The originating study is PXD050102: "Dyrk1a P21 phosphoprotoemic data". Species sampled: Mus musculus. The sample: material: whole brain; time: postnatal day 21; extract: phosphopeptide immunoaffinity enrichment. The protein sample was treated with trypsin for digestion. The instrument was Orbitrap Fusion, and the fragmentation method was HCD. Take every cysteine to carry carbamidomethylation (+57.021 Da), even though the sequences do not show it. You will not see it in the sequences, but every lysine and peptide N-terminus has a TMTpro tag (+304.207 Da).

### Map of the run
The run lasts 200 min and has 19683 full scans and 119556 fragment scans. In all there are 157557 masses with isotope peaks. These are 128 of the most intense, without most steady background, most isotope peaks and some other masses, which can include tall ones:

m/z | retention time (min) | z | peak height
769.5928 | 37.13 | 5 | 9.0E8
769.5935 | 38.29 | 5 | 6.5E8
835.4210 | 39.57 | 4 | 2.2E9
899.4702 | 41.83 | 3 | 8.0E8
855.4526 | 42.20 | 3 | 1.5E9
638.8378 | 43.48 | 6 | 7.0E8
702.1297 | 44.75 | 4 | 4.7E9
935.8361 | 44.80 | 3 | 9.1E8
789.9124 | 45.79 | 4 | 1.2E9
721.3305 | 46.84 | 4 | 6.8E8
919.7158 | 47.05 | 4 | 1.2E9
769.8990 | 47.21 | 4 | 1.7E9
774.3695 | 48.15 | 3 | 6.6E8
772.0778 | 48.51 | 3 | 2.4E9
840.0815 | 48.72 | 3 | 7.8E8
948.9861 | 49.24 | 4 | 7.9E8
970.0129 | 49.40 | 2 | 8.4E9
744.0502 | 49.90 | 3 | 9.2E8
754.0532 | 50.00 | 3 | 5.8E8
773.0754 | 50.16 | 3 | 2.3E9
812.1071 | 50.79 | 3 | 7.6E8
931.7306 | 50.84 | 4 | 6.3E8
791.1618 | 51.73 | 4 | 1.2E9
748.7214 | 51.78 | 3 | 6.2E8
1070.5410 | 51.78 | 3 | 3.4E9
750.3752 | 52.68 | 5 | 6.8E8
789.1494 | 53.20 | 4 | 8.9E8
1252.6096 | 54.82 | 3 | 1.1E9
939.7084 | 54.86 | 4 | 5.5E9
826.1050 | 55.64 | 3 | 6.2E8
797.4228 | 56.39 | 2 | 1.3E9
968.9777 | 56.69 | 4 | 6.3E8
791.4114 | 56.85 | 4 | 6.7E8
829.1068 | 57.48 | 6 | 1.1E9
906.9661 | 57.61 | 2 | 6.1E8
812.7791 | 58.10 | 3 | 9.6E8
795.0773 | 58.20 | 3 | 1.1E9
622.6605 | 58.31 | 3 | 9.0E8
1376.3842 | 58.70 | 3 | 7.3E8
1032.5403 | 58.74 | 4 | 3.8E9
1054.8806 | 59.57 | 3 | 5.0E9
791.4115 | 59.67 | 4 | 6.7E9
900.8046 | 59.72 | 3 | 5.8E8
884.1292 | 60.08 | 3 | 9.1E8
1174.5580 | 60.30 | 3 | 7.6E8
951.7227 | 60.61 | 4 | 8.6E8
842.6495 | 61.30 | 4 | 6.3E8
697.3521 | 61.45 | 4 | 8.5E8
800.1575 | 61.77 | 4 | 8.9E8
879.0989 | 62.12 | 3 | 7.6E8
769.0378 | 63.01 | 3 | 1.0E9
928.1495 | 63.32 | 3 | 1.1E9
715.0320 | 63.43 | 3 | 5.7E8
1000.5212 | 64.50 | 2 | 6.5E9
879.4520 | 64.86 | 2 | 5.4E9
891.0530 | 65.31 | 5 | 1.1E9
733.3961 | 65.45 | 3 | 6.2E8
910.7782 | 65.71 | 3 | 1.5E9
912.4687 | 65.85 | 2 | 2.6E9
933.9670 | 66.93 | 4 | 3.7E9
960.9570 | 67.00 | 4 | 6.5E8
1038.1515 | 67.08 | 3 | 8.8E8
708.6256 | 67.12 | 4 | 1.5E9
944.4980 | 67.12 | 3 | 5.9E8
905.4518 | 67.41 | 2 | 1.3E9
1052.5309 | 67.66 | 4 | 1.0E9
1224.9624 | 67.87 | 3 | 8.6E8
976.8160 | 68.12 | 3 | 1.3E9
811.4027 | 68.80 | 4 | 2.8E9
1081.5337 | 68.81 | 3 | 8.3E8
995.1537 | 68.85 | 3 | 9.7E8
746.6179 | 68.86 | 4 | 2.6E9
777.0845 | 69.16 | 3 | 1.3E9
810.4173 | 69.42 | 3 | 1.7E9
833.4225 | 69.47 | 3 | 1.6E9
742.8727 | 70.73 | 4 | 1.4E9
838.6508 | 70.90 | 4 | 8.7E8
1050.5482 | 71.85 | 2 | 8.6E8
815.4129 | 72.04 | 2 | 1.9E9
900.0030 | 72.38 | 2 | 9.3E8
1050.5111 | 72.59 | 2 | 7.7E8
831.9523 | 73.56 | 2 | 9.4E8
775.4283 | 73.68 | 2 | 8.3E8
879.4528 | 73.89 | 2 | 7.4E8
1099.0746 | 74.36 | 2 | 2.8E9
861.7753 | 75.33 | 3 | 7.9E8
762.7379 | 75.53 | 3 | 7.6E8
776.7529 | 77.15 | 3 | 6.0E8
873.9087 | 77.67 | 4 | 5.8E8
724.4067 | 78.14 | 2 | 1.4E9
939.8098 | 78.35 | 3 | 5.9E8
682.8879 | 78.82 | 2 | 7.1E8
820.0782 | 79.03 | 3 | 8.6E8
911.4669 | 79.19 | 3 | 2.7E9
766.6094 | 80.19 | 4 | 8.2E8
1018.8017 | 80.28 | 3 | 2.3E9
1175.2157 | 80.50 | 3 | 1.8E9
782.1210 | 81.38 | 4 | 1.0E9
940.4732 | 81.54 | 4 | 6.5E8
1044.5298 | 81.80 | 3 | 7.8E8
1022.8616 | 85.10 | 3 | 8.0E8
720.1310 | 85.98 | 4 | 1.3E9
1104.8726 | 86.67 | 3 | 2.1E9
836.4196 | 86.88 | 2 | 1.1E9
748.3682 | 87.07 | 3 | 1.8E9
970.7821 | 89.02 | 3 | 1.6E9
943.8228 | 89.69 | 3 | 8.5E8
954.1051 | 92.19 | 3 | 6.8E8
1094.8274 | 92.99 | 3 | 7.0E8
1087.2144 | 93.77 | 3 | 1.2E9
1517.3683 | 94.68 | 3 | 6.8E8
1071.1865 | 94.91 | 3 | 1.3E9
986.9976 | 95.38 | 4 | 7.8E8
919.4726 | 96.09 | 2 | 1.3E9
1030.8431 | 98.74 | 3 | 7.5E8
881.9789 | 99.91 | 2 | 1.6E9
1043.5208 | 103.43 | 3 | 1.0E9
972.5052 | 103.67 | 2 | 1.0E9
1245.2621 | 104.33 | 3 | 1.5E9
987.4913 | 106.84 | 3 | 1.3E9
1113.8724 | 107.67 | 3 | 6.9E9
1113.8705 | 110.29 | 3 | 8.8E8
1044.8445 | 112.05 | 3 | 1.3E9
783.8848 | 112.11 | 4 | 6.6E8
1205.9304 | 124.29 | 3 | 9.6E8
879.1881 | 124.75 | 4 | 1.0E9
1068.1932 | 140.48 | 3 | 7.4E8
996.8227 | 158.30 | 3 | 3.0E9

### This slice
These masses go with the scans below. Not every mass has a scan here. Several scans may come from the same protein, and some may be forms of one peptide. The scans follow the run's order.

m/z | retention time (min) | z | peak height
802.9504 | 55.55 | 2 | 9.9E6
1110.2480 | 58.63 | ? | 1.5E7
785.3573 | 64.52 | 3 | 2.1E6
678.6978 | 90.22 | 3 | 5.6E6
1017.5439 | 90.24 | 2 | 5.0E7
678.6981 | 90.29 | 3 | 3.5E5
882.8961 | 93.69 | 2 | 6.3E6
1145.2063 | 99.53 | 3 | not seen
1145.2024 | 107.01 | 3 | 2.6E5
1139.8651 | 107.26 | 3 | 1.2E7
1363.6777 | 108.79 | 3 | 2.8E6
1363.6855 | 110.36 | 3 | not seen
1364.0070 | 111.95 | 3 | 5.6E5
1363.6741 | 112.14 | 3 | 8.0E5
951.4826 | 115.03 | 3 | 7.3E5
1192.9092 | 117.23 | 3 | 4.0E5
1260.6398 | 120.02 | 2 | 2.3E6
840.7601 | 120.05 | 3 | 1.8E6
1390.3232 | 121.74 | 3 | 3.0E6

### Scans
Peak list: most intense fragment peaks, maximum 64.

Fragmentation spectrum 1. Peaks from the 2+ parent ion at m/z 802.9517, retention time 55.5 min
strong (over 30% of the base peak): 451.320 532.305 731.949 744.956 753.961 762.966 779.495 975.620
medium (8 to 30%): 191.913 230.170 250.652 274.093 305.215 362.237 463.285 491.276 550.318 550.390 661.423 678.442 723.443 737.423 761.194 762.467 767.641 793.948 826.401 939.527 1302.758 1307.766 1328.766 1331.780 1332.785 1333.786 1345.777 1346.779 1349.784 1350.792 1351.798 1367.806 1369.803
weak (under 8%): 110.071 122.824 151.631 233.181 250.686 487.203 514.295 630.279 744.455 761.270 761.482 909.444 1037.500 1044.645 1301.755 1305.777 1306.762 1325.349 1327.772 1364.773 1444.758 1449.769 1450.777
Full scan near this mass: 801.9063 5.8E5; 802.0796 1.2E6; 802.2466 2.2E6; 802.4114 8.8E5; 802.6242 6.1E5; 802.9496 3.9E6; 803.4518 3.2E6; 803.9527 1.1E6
Peak identities: 305.215 = cleaved tag | 362.237 = b1 | 451.320 = y1 | 463.285 = b2 | 532.305 = b3-H3PO4 | 550.390 = y2 | 630.279 = b3 | 661.423 = y3-NH3 | 678.442 = y3 | 753.961 = precursor-H3PO4²⁺ | 761.482 = y4-H2O | 762.467 = y4-NH3 | 779.495 = y4 | 793.948 = precursor-H2O²⁺ | 826.401 = b5 | 909.444 = b6-H2O | 975.620 = y6 | 1037.500 = b7-H2O | 1044.645 = y7-H3PO4
Best hit: GTS(+79.97)PVTQVK (prob. 99%)

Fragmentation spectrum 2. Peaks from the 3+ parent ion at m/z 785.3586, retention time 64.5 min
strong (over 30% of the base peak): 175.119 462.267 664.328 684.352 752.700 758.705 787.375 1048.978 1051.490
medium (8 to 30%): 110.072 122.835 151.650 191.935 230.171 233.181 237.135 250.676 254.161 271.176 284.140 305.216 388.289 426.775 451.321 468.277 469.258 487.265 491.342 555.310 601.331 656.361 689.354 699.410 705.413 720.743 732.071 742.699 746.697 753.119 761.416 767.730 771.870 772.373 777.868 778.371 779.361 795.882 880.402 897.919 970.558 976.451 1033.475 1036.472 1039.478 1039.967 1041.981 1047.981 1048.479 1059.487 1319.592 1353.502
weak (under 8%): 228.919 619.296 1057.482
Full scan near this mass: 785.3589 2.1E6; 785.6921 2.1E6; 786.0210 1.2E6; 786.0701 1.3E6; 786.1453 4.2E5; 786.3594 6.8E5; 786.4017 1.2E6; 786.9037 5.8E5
Peak identities: 175.119 = y1 | 271.176 = y2-NH3 | 305.216 = cleaved tag | 462.267 = y4 | 468.277 = b1 | 469.258 = b5²⁺ | 555.310 = b2 | 656.361 = a3 | 664.328 = y6 | 684.352 = b3 | 752.700 = precursor-H3PO4³⁺ | 779.361 = y7 | 880.402 = y8 | 897.919 = b13-H3PO4²⁺ | 1319.592 = y12-H3PO4
Best hit: YSEPRPWSS(+79.97)TDSDSSLR (prob. 70%); alternatively YSEPRPWS(+79.97)STDSDSSLR (prob. 25%)
The fragments leave the site open.

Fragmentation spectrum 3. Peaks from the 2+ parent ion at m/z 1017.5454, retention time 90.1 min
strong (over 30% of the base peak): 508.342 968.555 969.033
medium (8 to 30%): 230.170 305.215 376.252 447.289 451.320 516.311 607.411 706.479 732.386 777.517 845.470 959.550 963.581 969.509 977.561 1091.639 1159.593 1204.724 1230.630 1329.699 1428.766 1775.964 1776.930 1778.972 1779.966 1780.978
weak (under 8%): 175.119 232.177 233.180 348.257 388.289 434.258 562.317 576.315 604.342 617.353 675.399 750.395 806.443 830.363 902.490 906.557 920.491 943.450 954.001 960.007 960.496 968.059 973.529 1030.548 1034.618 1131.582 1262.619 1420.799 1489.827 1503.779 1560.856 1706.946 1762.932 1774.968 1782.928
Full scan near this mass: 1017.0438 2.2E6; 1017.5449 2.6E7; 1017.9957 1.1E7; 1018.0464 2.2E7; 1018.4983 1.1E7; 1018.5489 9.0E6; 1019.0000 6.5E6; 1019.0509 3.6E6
Peak identities: 305.215 = cleaved tag | 348.257 = a1 | 376.252 = b1 | 447.289 = b2 | 451.320 = y1 | 508.342 = y2 | 516.311 = b3-H3PO4 | 607.411 = y3 | 617.353 = b4-H3PO4 | 706.479 = y4 | 732.386 = b5-H3PO4 | 777.517 = y5 | 830.363 = b5 | 845.470 = b6-H3PO4 | 902.490 = b7-H3PO4 | 906.557 = y6 | 943.450 = b6 | 963.581 = y7 | 968.555 = precursor-H3PO4²⁺ | 973.529 = b8-H3PO4 | 1030.548 = b9-H3PO4 | 1034.618 = y8 | 1091.639 = y9 | 1159.593 = b10-H3PO4 | 1204.724 = y10 | 1230.630 = b11-H3PO4 | 1329.699 = b12-H3PO4 | 1420.799 = y12 | 1428.766 = b13-H3PO4 | 1489.827 = y13-H3PO4 | 1560.856 = y14-H3PO4
Best hit: AAS(+79.97)TDLGAGEAVVGK (prob. 98%)

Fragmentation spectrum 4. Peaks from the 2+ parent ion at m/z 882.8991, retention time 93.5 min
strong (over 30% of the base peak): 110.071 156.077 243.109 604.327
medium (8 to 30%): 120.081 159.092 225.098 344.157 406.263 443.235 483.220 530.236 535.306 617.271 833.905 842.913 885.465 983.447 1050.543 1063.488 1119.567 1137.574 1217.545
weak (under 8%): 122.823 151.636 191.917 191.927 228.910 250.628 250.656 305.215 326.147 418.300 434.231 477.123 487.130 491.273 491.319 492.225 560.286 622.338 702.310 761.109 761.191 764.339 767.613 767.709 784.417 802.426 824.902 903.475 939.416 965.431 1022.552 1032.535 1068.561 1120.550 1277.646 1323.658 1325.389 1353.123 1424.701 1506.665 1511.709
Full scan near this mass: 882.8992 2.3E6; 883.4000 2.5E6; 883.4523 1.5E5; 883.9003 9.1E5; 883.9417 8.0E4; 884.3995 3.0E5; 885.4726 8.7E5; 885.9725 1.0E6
Peak identities: 110.071 = Imm-H | 120.081 = Imm-F | 156.077 = y1 | 159.092 = Imm-W | 225.098 = y2-H2O | 243.109 = y2 | 305.215 = cleaved tag | 326.147 = y3-H2O | 344.157 = y3 | 406.263 = b1 | 530.236 = y4 | 535.306 = b2 | 604.327 = b3-H3PO4 | 617.271 = y5 | 702.310 = b3 | 764.339 = y6 | 802.426 = b5-H3PO4 | 833.905 = precursor-H3PO4²⁺ | 903.475 = b6-H3PO4 | 983.447 = b6-H2O | 1050.543 = b7-H3PO4 | 1063.488 = y9 | 1137.574 = b8-H3PO4 | 1217.545 = b8-H2O | 1323.658 = b9-H3PO4 | 1424.701 = b10-H3PO4
Best hit: TES(+79.97)PTTFSWTSH (prob. 99%)

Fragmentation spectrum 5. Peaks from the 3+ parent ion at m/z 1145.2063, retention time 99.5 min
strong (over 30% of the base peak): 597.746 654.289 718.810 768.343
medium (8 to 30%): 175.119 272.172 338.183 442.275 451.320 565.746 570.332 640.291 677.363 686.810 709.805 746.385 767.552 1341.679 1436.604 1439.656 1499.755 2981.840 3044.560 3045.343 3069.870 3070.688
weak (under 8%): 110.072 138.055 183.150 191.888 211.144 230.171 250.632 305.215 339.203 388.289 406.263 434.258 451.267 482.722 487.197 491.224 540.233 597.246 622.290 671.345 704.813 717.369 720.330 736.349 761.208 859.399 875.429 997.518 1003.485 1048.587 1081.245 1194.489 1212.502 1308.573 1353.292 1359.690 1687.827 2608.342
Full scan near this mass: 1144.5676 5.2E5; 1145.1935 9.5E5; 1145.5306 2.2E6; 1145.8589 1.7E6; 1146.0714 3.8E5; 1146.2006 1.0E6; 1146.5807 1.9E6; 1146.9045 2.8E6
Peak identities: 110.072 = Imm-H | 175.119 = y1 | 183.150 = internal PL-CO | 211.144 = internal PL | 305.215 = cleaved tag | 338.183 = y2 | 339.203 = internal PLQ | 442.275 = b1 | 451.267 = y3 | 482.722 = b5²⁺ | 540.233 = b6²⁺ | 570.332 = b2 | 597.746 = b7²⁺ | 654.289 = b8²⁺ | 671.345 = y11-H3PO4²⁺ | 677.363 = y5 | 709.805 = b9-H2O²⁺ | 717.369 = b3 | 718.810 = b9²⁺ | 720.330 = y11²⁺ | 746.385 = y6-H3PO4 | 768.343 = b10²⁺ | 859.399 = b12-H2O²⁺ | 875.429 = y7-H3PO4 | 1003.485 = y8-H3PO4 | 1194.489 = b7 | 1212.502 = y9-NH3 | 1341.679 = y11-H3PO4 | 1436.604 = b9 | 1439.656 = y11 | 1499.755 = y13-H3PO4 | 1687.827 = y15-H3PO4
Best hit: HQM(+15.99)SCDDIEVLSTGTPLQQES(+79.97)PELYR (prob. 90%)

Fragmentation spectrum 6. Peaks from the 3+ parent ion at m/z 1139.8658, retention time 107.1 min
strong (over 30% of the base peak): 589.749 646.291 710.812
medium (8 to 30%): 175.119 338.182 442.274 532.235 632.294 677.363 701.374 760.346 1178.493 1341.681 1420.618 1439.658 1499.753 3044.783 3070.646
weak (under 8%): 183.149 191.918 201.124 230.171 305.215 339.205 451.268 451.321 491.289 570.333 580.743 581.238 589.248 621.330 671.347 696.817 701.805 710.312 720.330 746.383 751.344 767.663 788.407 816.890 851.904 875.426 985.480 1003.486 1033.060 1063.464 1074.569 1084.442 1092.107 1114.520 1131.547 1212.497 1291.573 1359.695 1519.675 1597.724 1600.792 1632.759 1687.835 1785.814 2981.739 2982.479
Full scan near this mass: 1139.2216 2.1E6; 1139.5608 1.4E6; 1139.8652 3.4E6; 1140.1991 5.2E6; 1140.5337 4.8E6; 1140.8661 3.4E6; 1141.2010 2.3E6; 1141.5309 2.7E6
Relative to scan 5, this peptide measures about 16.02 Da lighter. Shared peaks include that scan's b1, b2, y1, y2, y3, y5, y11 and y11²⁺. Shifted by that mass, divided by the ion's charge: scan 5's b6²⁺ to 532.235, b7 to 1178.493, b7²⁺ to 589.749, b8²⁺ to 646.291, b9²⁺ to 710.812.
Peak identities: 175.119 = y1 | 201.124 = internal LS | 305.215 = cleaved tag | 338.182 = y2 | 339.205 = internal PLQ | 442.274 = b1 | 451.268 = y3 | 532.235 = b6²⁺ | 570.333 = b2 | 580.743 = b7-H2O²⁺ | 581.238 = b7-NH3²⁺ | 589.749 = b7²⁺ | 646.291 = b8²⁺ | 671.347 = y11-H3PO4²⁺ | 677.363 = y5 | 701.374 = b3 | 701.805 = b9-H2O²⁺ | 710.812 = b9²⁺ | 720.330 = y11²⁺ | 746.383 = y6-H3PO4 | 751.344 = b10-H2O²⁺ | 760.346 = b10²⁺ | 788.407 = b4 | 816.890 = b11²⁺ | 875.426 = y7-H3PO4 | 1003.486 = y8-H3PO4 | 1063.464 = b6 | 1084.442 = y8-NH3 | 1131.547 = y9-H3PO4 | 1178.493 = b7 | 1212.497 = y9-NH3 | 1291.573 = b8 | 1341.681 = y11-H3PO4 | 1420.618 = b9 | 1439.658 = y11 | 1499.753 = y13-H3PO4 | 1519.675 = b10 | 1597.724 = y13 | 1600.792 = y14-H3PO4 | 1632.759 = b11 | 1687.835 = y15-H3PO4 | 1785.814 = y15
Best hit: HQMSCDDIEVLSTGTPLQQES(+79.97)PELYR (prob. 99%)

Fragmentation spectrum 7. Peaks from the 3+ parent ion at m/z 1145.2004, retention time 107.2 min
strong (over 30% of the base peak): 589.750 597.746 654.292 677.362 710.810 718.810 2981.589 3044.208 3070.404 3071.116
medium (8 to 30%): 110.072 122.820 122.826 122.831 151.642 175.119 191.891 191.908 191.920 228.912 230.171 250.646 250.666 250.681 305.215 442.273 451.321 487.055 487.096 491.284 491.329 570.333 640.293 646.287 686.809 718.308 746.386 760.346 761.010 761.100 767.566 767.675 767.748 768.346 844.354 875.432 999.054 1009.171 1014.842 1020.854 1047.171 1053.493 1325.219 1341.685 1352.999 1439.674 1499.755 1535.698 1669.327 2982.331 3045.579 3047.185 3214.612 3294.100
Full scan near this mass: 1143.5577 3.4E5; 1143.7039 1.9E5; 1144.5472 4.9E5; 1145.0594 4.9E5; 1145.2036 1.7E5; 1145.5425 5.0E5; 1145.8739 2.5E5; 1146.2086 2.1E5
Same precursor as scan 5, but 8 min later. Shared peaks include scan 5's b1, b2, b7²⁺, b8²⁺, b9²⁺, b10²⁺, y1 and y5.
Peak identities: 110.072 = Imm-H | 175.119 = y1 | 305.215 = cleaved tag | 442.273 = b1 | 570.333 = b2 | 597.746 = b7²⁺ | 654.292 = b8²⁺ | 677.362 = y5 | 718.810 = b9²⁺ | 746.386 = y6-H3PO4 | 768.346 = b10²⁺ | 844.354 = y6 | 875.432 = y7-H3PO4 | 1341.685 = y11-H3PO4 | 1499.755 = y13-H3PO4
Best hit: HQM(+15.99)SCDDIEVLSTGTPLQQES(+79.97)PELYR (prob. 90%)

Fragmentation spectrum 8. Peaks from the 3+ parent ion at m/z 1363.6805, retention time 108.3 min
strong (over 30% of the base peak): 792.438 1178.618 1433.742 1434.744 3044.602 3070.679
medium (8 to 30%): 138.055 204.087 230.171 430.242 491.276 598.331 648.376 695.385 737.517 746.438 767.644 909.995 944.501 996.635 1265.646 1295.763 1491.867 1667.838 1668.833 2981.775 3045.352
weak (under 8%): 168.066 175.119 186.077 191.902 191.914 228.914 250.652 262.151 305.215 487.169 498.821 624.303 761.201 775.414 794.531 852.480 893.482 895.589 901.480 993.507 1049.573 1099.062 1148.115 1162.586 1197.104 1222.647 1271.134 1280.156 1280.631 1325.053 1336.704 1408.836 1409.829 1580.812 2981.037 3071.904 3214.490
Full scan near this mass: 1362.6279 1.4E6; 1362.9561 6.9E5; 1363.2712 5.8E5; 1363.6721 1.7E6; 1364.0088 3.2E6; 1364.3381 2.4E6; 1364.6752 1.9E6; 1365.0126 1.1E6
Peak identities: 175.119 = y1 | 262.151 = y2 | 305.215 = cleaved tag | 430.242 = y4 | 498.821 = b4²⁺ | 598.331 = y6 | 648.376 = b7²⁺ | 695.385 = y7 | 737.517 = b1 | 746.438 = b9-H3PO4²⁺ | 775.414 = y8-NH3 | 792.438 = y8 | 794.531 = b2 | 852.480 = b11-H3PO4²⁺ | 893.482 = y9 | 895.589 = b3 | 909.995 = b12-H3PO4²⁺ | 996.635 = b4 | 1162.586 = b16-H3PO4²⁺ | 1178.618 = y12 | 1265.646 = y13 | 1408.836 = b8 | 1409.829 = b8 iso1 | 1433.742 = y15 | 1434.744 = y15 iso1 | 1491.867 = b9-H3PO4 | 1580.812 = y16 | 1667.838 = y17 | 1668.833 = y17 iso1
Best hit: KGTTPSDLT(+79.97)PDDS(+79.97)PLQSFPASPTSTPPPAPASR (prob. 90%)

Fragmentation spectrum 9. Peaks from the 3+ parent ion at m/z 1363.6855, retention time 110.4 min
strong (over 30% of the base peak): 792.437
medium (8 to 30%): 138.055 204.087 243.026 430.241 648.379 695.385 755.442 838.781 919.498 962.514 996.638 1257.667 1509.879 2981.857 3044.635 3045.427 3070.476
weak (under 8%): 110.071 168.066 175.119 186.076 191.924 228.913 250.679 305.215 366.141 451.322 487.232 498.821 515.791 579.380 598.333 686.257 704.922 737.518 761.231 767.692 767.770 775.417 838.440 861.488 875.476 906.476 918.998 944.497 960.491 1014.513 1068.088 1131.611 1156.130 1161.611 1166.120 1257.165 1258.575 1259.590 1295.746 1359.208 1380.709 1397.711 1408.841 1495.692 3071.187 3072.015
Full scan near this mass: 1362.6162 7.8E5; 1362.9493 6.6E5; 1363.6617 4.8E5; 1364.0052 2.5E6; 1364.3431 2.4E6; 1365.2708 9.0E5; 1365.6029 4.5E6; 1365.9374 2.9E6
The same precursor as scan 8, but 2 min later. A modification may sit on another residue here, which would move the fragments between the two sites. Shared peaks include that scan's b4²⁺, b7²⁺, b8, y1, y4, y6, y7 and y8.
Peak identities: 175.119 = y1 | 305.215 = cleaved tag | 430.241 = y4 | 487.232 = y9²⁺ | 498.821 = b4²⁺ | 598.333 = y6 | 648.379 = b7²⁺ | 695.385 = y7 | 704.922 = b8²⁺ | 737.518 = b1 | 755.442 = b9²⁺ | 775.417 = y8-NH3 | 792.437 = y8 | 861.488 = b11²⁺ | 875.476 = y9-H3PO4 | 918.998 = b12²⁺ | 919.498 = b12²⁺ iso1 | 962.514 = b13²⁺ | 996.638 = b4 | 1131.611 = b16²⁺ | 1166.120 = b17-H2O²⁺ | 1258.575 = y12 | 1295.746 = b7 | 1408.841 = b8 | 1495.692 = y15-H3PO4 | 1509.879 = b9
Best hit: KGTTPSDLTPDDSPLQSFPAS(+79.97)PTST(+79.97)PPPAPASR (prob. 65%); alternatively KGTTPSDLTPDDSPLQS(+79.97)FPASPTST(+79.97)PPPAPASR (prob. 10%)
The fragments leave the site open.

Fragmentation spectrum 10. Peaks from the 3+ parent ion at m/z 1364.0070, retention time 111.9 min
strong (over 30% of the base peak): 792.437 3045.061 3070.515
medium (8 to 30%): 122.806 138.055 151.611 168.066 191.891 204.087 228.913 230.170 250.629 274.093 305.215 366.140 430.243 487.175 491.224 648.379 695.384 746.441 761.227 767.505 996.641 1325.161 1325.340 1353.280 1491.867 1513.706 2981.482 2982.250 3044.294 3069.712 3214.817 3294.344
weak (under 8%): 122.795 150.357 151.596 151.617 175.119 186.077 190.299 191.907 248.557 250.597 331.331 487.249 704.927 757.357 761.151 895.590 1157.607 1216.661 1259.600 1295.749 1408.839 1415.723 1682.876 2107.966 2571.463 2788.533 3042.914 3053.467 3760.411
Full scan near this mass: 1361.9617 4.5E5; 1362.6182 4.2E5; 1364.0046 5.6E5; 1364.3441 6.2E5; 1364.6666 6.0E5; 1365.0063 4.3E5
Peak identities: 175.119 = y1 | 305.215 = cleaved tag | 430.243 = y4 | 648.379 = b7²⁺ | 695.384 = y7 | 704.927 = b8²⁺ | 746.441 = b9-H3PO4²⁺ | 757.357 = y15²⁺ | 792.437 = y8 | 895.590 = b3 | 996.641 = b4 | 1295.749 = b7 | 1408.839 = b8 | 1415.723 = y15-H3PO4 | 1491.867 = b9-H3PO4 | 1513.706 = y15
Best hit: KGTTPSDLT(+79.97)PDDSPLQSFPAS(+79.97)PTSTPPPAPASR with an M+1 precursor (prob. 35%); alternatively KGTTPSDLT(+79.97)PDDSPLQSFPASPTST(+79.97)PPPAPASR with an M+1 precursor (prob. 30%); alternatively KGTTPSDLT(+79.97)PDDSPLQSFPASPT(+79.97)STPPPAPASR with an M+1 precursor (prob. 10%); alternatively KGTTPSDLT(+79.97)PDDSPLQSFPASPTS(+79.97)TPPPAPASR with an M+1 precursor (prob. 10%)
The fragments leave the site open.

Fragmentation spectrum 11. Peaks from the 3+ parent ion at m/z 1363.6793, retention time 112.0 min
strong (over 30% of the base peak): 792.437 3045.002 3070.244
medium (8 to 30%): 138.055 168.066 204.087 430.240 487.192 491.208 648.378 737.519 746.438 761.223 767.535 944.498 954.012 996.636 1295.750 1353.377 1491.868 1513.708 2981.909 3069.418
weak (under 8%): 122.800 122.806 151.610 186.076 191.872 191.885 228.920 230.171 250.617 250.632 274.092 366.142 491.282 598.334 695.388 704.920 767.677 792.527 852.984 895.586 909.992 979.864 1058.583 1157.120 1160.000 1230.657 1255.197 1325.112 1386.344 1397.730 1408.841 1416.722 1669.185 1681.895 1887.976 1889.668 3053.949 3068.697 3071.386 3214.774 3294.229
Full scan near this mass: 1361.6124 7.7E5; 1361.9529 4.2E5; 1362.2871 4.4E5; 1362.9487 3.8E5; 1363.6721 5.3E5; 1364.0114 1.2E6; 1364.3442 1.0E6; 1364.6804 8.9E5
Peak identities: 430.240 = y4 | 598.334 = y6 | 648.378 = b7²⁺ | 695.388 = y7 | 704.920 = b8²⁺ | 737.519 = b1 | 746.438 = b9-H3PO4²⁺ | 792.437 = y8 | 895.586 = b3 | 909.992 = b12-H3PO4²⁺ | 996.636 = b4 | 1058.583 = b15-H3PO4²⁺ | 1295.750 = b7 | 1408.841 = b8 | 1491.868 = b9-H3PO4 | 1513.708 = y15
Best hit: KGTTPSDLT(+79.97)PDDSPLQSFPAS(+79.97)PTSTPPPAPASR (prob. 35%); alternatively KGTTPSDLT(+79.97)PDDSPLQSFPASPTST(+79.97)PPPAPASR (prob. 25%); alternatively KGTTPSDLT(+79.97)PDDSPLQSFPASPTS(+79.97)TPPPAPASR (prob. 10%); alternatively KGTTPSDLT(+79.97)PDDSPLQSFPASPT(+79.97)STPPPAPASR (prob. 10%)
The fragments leave the site open.

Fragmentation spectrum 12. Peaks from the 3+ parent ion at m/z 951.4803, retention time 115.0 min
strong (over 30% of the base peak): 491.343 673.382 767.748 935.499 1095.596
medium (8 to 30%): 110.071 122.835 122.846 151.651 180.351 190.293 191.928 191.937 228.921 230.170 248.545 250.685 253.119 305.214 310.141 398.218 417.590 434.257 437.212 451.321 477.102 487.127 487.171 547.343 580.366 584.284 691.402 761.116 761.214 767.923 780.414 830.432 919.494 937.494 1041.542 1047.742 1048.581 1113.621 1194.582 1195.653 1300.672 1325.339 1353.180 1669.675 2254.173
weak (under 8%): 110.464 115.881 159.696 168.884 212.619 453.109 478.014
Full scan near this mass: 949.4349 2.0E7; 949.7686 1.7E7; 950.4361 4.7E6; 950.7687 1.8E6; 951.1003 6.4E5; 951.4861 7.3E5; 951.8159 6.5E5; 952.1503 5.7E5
Peak identities: 110.071 = Imm-H | 305.214 = cleaved tag | 398.218 = internal HFL | 434.257 = b1 | 451.321 = y1 | 547.343 = b2 | 580.366 = y2 | 673.382 = b4-H3PO4 | 691.402 = y3-H2O | 780.414 = b12-H3PO4²⁺ | 830.432 = y11²⁺ | 935.499 = y5 | 1041.542 = y15²⁺ | 1048.581 = y6 | 1095.596 = b8-H3PO4 | 1195.653 = y7
Best hit: EIGS(+79.97)PPLDPTEHFLPEEEK (prob. 99%)

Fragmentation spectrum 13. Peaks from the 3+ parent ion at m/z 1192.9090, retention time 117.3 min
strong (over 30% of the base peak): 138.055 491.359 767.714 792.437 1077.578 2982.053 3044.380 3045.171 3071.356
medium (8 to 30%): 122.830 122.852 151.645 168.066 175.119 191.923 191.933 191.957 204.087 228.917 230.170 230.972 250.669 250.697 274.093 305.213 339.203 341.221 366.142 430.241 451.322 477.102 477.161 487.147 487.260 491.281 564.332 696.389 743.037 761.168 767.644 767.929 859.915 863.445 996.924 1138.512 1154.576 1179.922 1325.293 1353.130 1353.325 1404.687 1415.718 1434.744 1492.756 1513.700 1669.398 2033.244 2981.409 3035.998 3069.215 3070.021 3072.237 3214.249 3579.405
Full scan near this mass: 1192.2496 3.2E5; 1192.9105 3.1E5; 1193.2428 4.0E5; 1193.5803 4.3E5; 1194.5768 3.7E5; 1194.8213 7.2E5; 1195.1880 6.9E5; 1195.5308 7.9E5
Peak identities: 175.119 = y1 | 305.213 = cleaved tag | 339.203 = internal PLQ | 430.241 = y4 | 564.332 = b3 | 792.437 = y8 | 863.445 = b6 | 1077.578 = b8 | 1404.687 = b11 | 1513.700 = y15
Best hit: GTTPSDLTPDDSPLQSFPASPTST(+79.97)PPPAPASR (prob. 35%); alternatively GTTPSDLTPDDSPLQSFPAS(+79.97)PTSTPPPAPASR (prob. 30%); alternatively GTTPSDLTPDDSPLQSFPASPTS(+79.97)TPPPAPASR (prob. 15%); alternatively GTTPSDLTPDDSPLQSFPASPT(+79.97)STPPPAPASR (prob. 5%)
The fragments leave the site open.

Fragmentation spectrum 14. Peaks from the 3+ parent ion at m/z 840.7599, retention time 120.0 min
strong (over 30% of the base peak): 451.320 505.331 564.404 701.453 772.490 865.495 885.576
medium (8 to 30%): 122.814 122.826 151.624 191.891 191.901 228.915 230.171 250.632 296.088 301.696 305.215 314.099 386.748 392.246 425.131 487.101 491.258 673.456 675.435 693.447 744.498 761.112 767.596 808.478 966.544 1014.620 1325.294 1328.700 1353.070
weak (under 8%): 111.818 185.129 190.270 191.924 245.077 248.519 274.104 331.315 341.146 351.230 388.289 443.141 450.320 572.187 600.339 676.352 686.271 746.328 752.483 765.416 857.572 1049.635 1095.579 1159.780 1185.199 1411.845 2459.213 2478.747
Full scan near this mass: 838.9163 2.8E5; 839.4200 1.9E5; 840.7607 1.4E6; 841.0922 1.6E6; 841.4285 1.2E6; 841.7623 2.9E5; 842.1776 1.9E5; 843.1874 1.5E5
Peak identities: 185.129 = internal AL | 245.077 = internal DE | 274.104 = internal TGD | 305.215 = cleaved tag | 392.246 = b1 | 451.320 = y1 | 505.331 = b2 | 564.404 = y2 | 673.456 = a4 | 675.435 = y3-H2O | 693.447 = y3 | 701.453 = b4 | 744.498 = a5 | 772.490 = b5 | 808.478 = y4 | 865.495 = y5 | 885.576 = b6 | 966.544 = y6 | 1014.620 = b7 | 1095.579 = y7
Best hit: SLPVALES(+79.97)DEETGDELK (prob. 99%)

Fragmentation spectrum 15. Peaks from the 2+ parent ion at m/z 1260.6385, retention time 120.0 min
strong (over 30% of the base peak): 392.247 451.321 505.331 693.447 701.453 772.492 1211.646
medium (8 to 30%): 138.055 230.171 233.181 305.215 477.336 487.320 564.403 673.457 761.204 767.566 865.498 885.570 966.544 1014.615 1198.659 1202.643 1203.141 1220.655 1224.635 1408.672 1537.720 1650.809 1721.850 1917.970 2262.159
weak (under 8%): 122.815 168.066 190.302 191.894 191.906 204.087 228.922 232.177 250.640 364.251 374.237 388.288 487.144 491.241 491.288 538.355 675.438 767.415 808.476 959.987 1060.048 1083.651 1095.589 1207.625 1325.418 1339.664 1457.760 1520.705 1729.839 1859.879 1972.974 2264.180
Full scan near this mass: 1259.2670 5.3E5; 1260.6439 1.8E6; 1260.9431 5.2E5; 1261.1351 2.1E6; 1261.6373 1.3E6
Same neutral mass as scan 14, at another charge and at about the same time. Recurring here: scan 14's b7, y1, y2, y3, y4, y5, y6 and y7.
Peak identities: 305.215 = cleaved tag | 364.251 = a1 | 392.247 = b1 | 451.321 = y1 | 477.336 = a2 | 487.320 = b2-H2O | 505.331 = b2 | 564.403 = y2 | 673.457 = a4 | 675.438 = y3-H2O | 693.447 = y3 | 701.453 = b4 | 772.492 = b5 | 808.476 = y4 | 865.498 = y5 | 885.570 = b6 | 966.544 = y6 | 1014.615 = b7 | 1095.589 = y7 | 1198.659 = b9-H3PO4 | 1211.646 = precursor-H3PO4²⁺ | 1224.635 = y8 | 1339.664 = y9 | 1408.672 = y10-H3PO4 | 1537.720 = y11-H3PO4 | 1650.809 = y12-H3PO4 | 1721.850 = y13-H3PO4 | 1729.839 = b14-H3PO4 | 1917.970 = y15-H3PO4
Best hit: SLPVALES(+79.97)DEETGDELK (prob. 99%)

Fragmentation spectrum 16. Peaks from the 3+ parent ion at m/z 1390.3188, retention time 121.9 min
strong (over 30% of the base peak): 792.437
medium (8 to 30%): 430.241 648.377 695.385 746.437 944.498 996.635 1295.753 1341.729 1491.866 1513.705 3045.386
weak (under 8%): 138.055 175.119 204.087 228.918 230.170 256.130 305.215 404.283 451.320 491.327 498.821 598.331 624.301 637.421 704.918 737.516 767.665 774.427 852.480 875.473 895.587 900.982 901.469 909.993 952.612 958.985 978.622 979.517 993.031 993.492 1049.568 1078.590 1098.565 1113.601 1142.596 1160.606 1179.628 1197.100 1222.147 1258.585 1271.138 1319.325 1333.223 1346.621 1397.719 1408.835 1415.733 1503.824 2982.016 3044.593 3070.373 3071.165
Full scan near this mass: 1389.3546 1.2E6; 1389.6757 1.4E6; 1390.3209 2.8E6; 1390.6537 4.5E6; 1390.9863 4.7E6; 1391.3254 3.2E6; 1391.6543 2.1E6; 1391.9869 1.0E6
Compared with scan 8, the neutral mass is about 79.91 Da heavier. Shared peaks include scan 8's b4²⁺, b7²⁺, b8, y1, y4, y6, y7 and y8.
Peak identities: 175.119 = y1 | 256.130 = internal PAS | 305.215 = cleaved tag | 430.241 = y4 | 498.821 = b4²⁺ | 598.331 = y6 | 648.377 = b7²⁺ | 695.385 = y7 | 704.918 = b8²⁺ | 737.516 = b1 | 746.437 = b9-H3PO4²⁺ | 774.427 = y8-H2O | 792.437 = y8 | 852.480 = b11-H3PO4²⁺ | 875.473 = y9-H3PO4 | 895.587 = b3 | 901.469 = b11²⁺ | 909.993 = b12-H3PO4²⁺ | 958.985 = b12²⁺ | 978.622 = b4-H2O | 993.492 = b13-H3PO4²⁺ | 996.635 = b4 | 1098.565 = b15-H3PO4²⁺ | 1160.606 = y12-H3PO4 | 1258.585 = y12 | 1295.753 = b7 | 1408.835 = b8 | 1415.733 = y15-H3PO4 | 1491.866 = b9-H3PO4 | 1513.705 = y15
Best hit: KGTTPSDLT(+79.97)PDDS(+79.97)PLQSFPASPTST(+79.97)PPPAPASR (prob. 95%)

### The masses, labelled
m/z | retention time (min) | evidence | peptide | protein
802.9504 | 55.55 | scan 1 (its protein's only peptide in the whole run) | GTS(+79.97)PVTQVK | Sox6 (rests on one peptide)
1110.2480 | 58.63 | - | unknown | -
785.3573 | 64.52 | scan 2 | YSEPRPWSS(+79.97)TDSDSSLR (site uncertain) | R3hdm1
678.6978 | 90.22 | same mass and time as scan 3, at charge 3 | AAS(+79.97)TDLGAGEAVVGK | R3hdm1
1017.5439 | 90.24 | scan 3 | AAS(+79.97)TDLGAGEAVVGK | R3hdm1
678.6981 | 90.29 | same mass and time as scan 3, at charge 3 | AAS(+79.97)TDLGAGEAVVGK | R3hdm1
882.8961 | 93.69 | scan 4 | TES(+79.97)PTTFSWTSH | Jph3
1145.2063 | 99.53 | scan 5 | HQM(+15.99)SCDDIEVLSTGTPLQQES(+79.97)PELYR | Jph3
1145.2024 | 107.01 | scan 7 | HQM(+15.99)SCDDIEVLSTGTPLQQES(+79.97)PELYR | Jph3
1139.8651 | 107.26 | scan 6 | HQMSCDDIEVLSTGTPLQQES(+79.97)PELYR | Jph3
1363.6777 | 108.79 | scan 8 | KGTTPSDLT(+79.97)PDDS(+79.97)PLQSFPASPTSTPPPAPASR | Jph3
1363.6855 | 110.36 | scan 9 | KGTTPSDLTPDDSPLQSFPAS(+79.97)PTST(+79.97)PPPAPASR (uncertain) | Jph3, if the peptide is right
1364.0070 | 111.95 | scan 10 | KGTTPSDLT(+79.97)PDDSPLQSFPAS(+79.97)PTSTPPPAPASR with an M+1 precursor (site uncertain) | Jph3
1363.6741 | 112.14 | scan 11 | KGTTPSDLT(+79.97)PDDSPLQSFPAS(+79.97)PTSTPPPAPASR (site uncertain) | Jph3
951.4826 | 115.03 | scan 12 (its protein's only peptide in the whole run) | EIGS(+79.97)PPLDPTEHFLPEEEK | Kifbp (rests on one peptide)
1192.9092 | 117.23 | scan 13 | GTTPSDLTPDDSPLQSFPASPTST(+79.97)PPPAPASR (site uncertain) | Jph3
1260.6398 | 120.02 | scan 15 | SLPVALES(+79.97)DEETGDELK | Jph3
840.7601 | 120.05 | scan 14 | SLPVALES(+79.97)DEETGDELK | Jph3
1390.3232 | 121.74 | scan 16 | KGTTPSDLT(+79.97)PDDS(+79.97)PLQSFPASPTST(+79.97)PPPAPASR | Jph3

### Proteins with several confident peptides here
- Scans 2 and 3: 2 peptides of R3H domain containing 1 (R3hdm1, E9Q9Q2). These scans cover residues 354-370 and 1005-1019 of its 1135 residues.
- Scans 4, 5, 6, 7, 8, 10, 11, 13, 14, 15 and 16: 5 peptides of Junctophilin-3 (Jph3, Q9ET77). These scans cover residues 437-495, 576-587 and 699-715 of its 744 residues. Scan 9 may belong here too.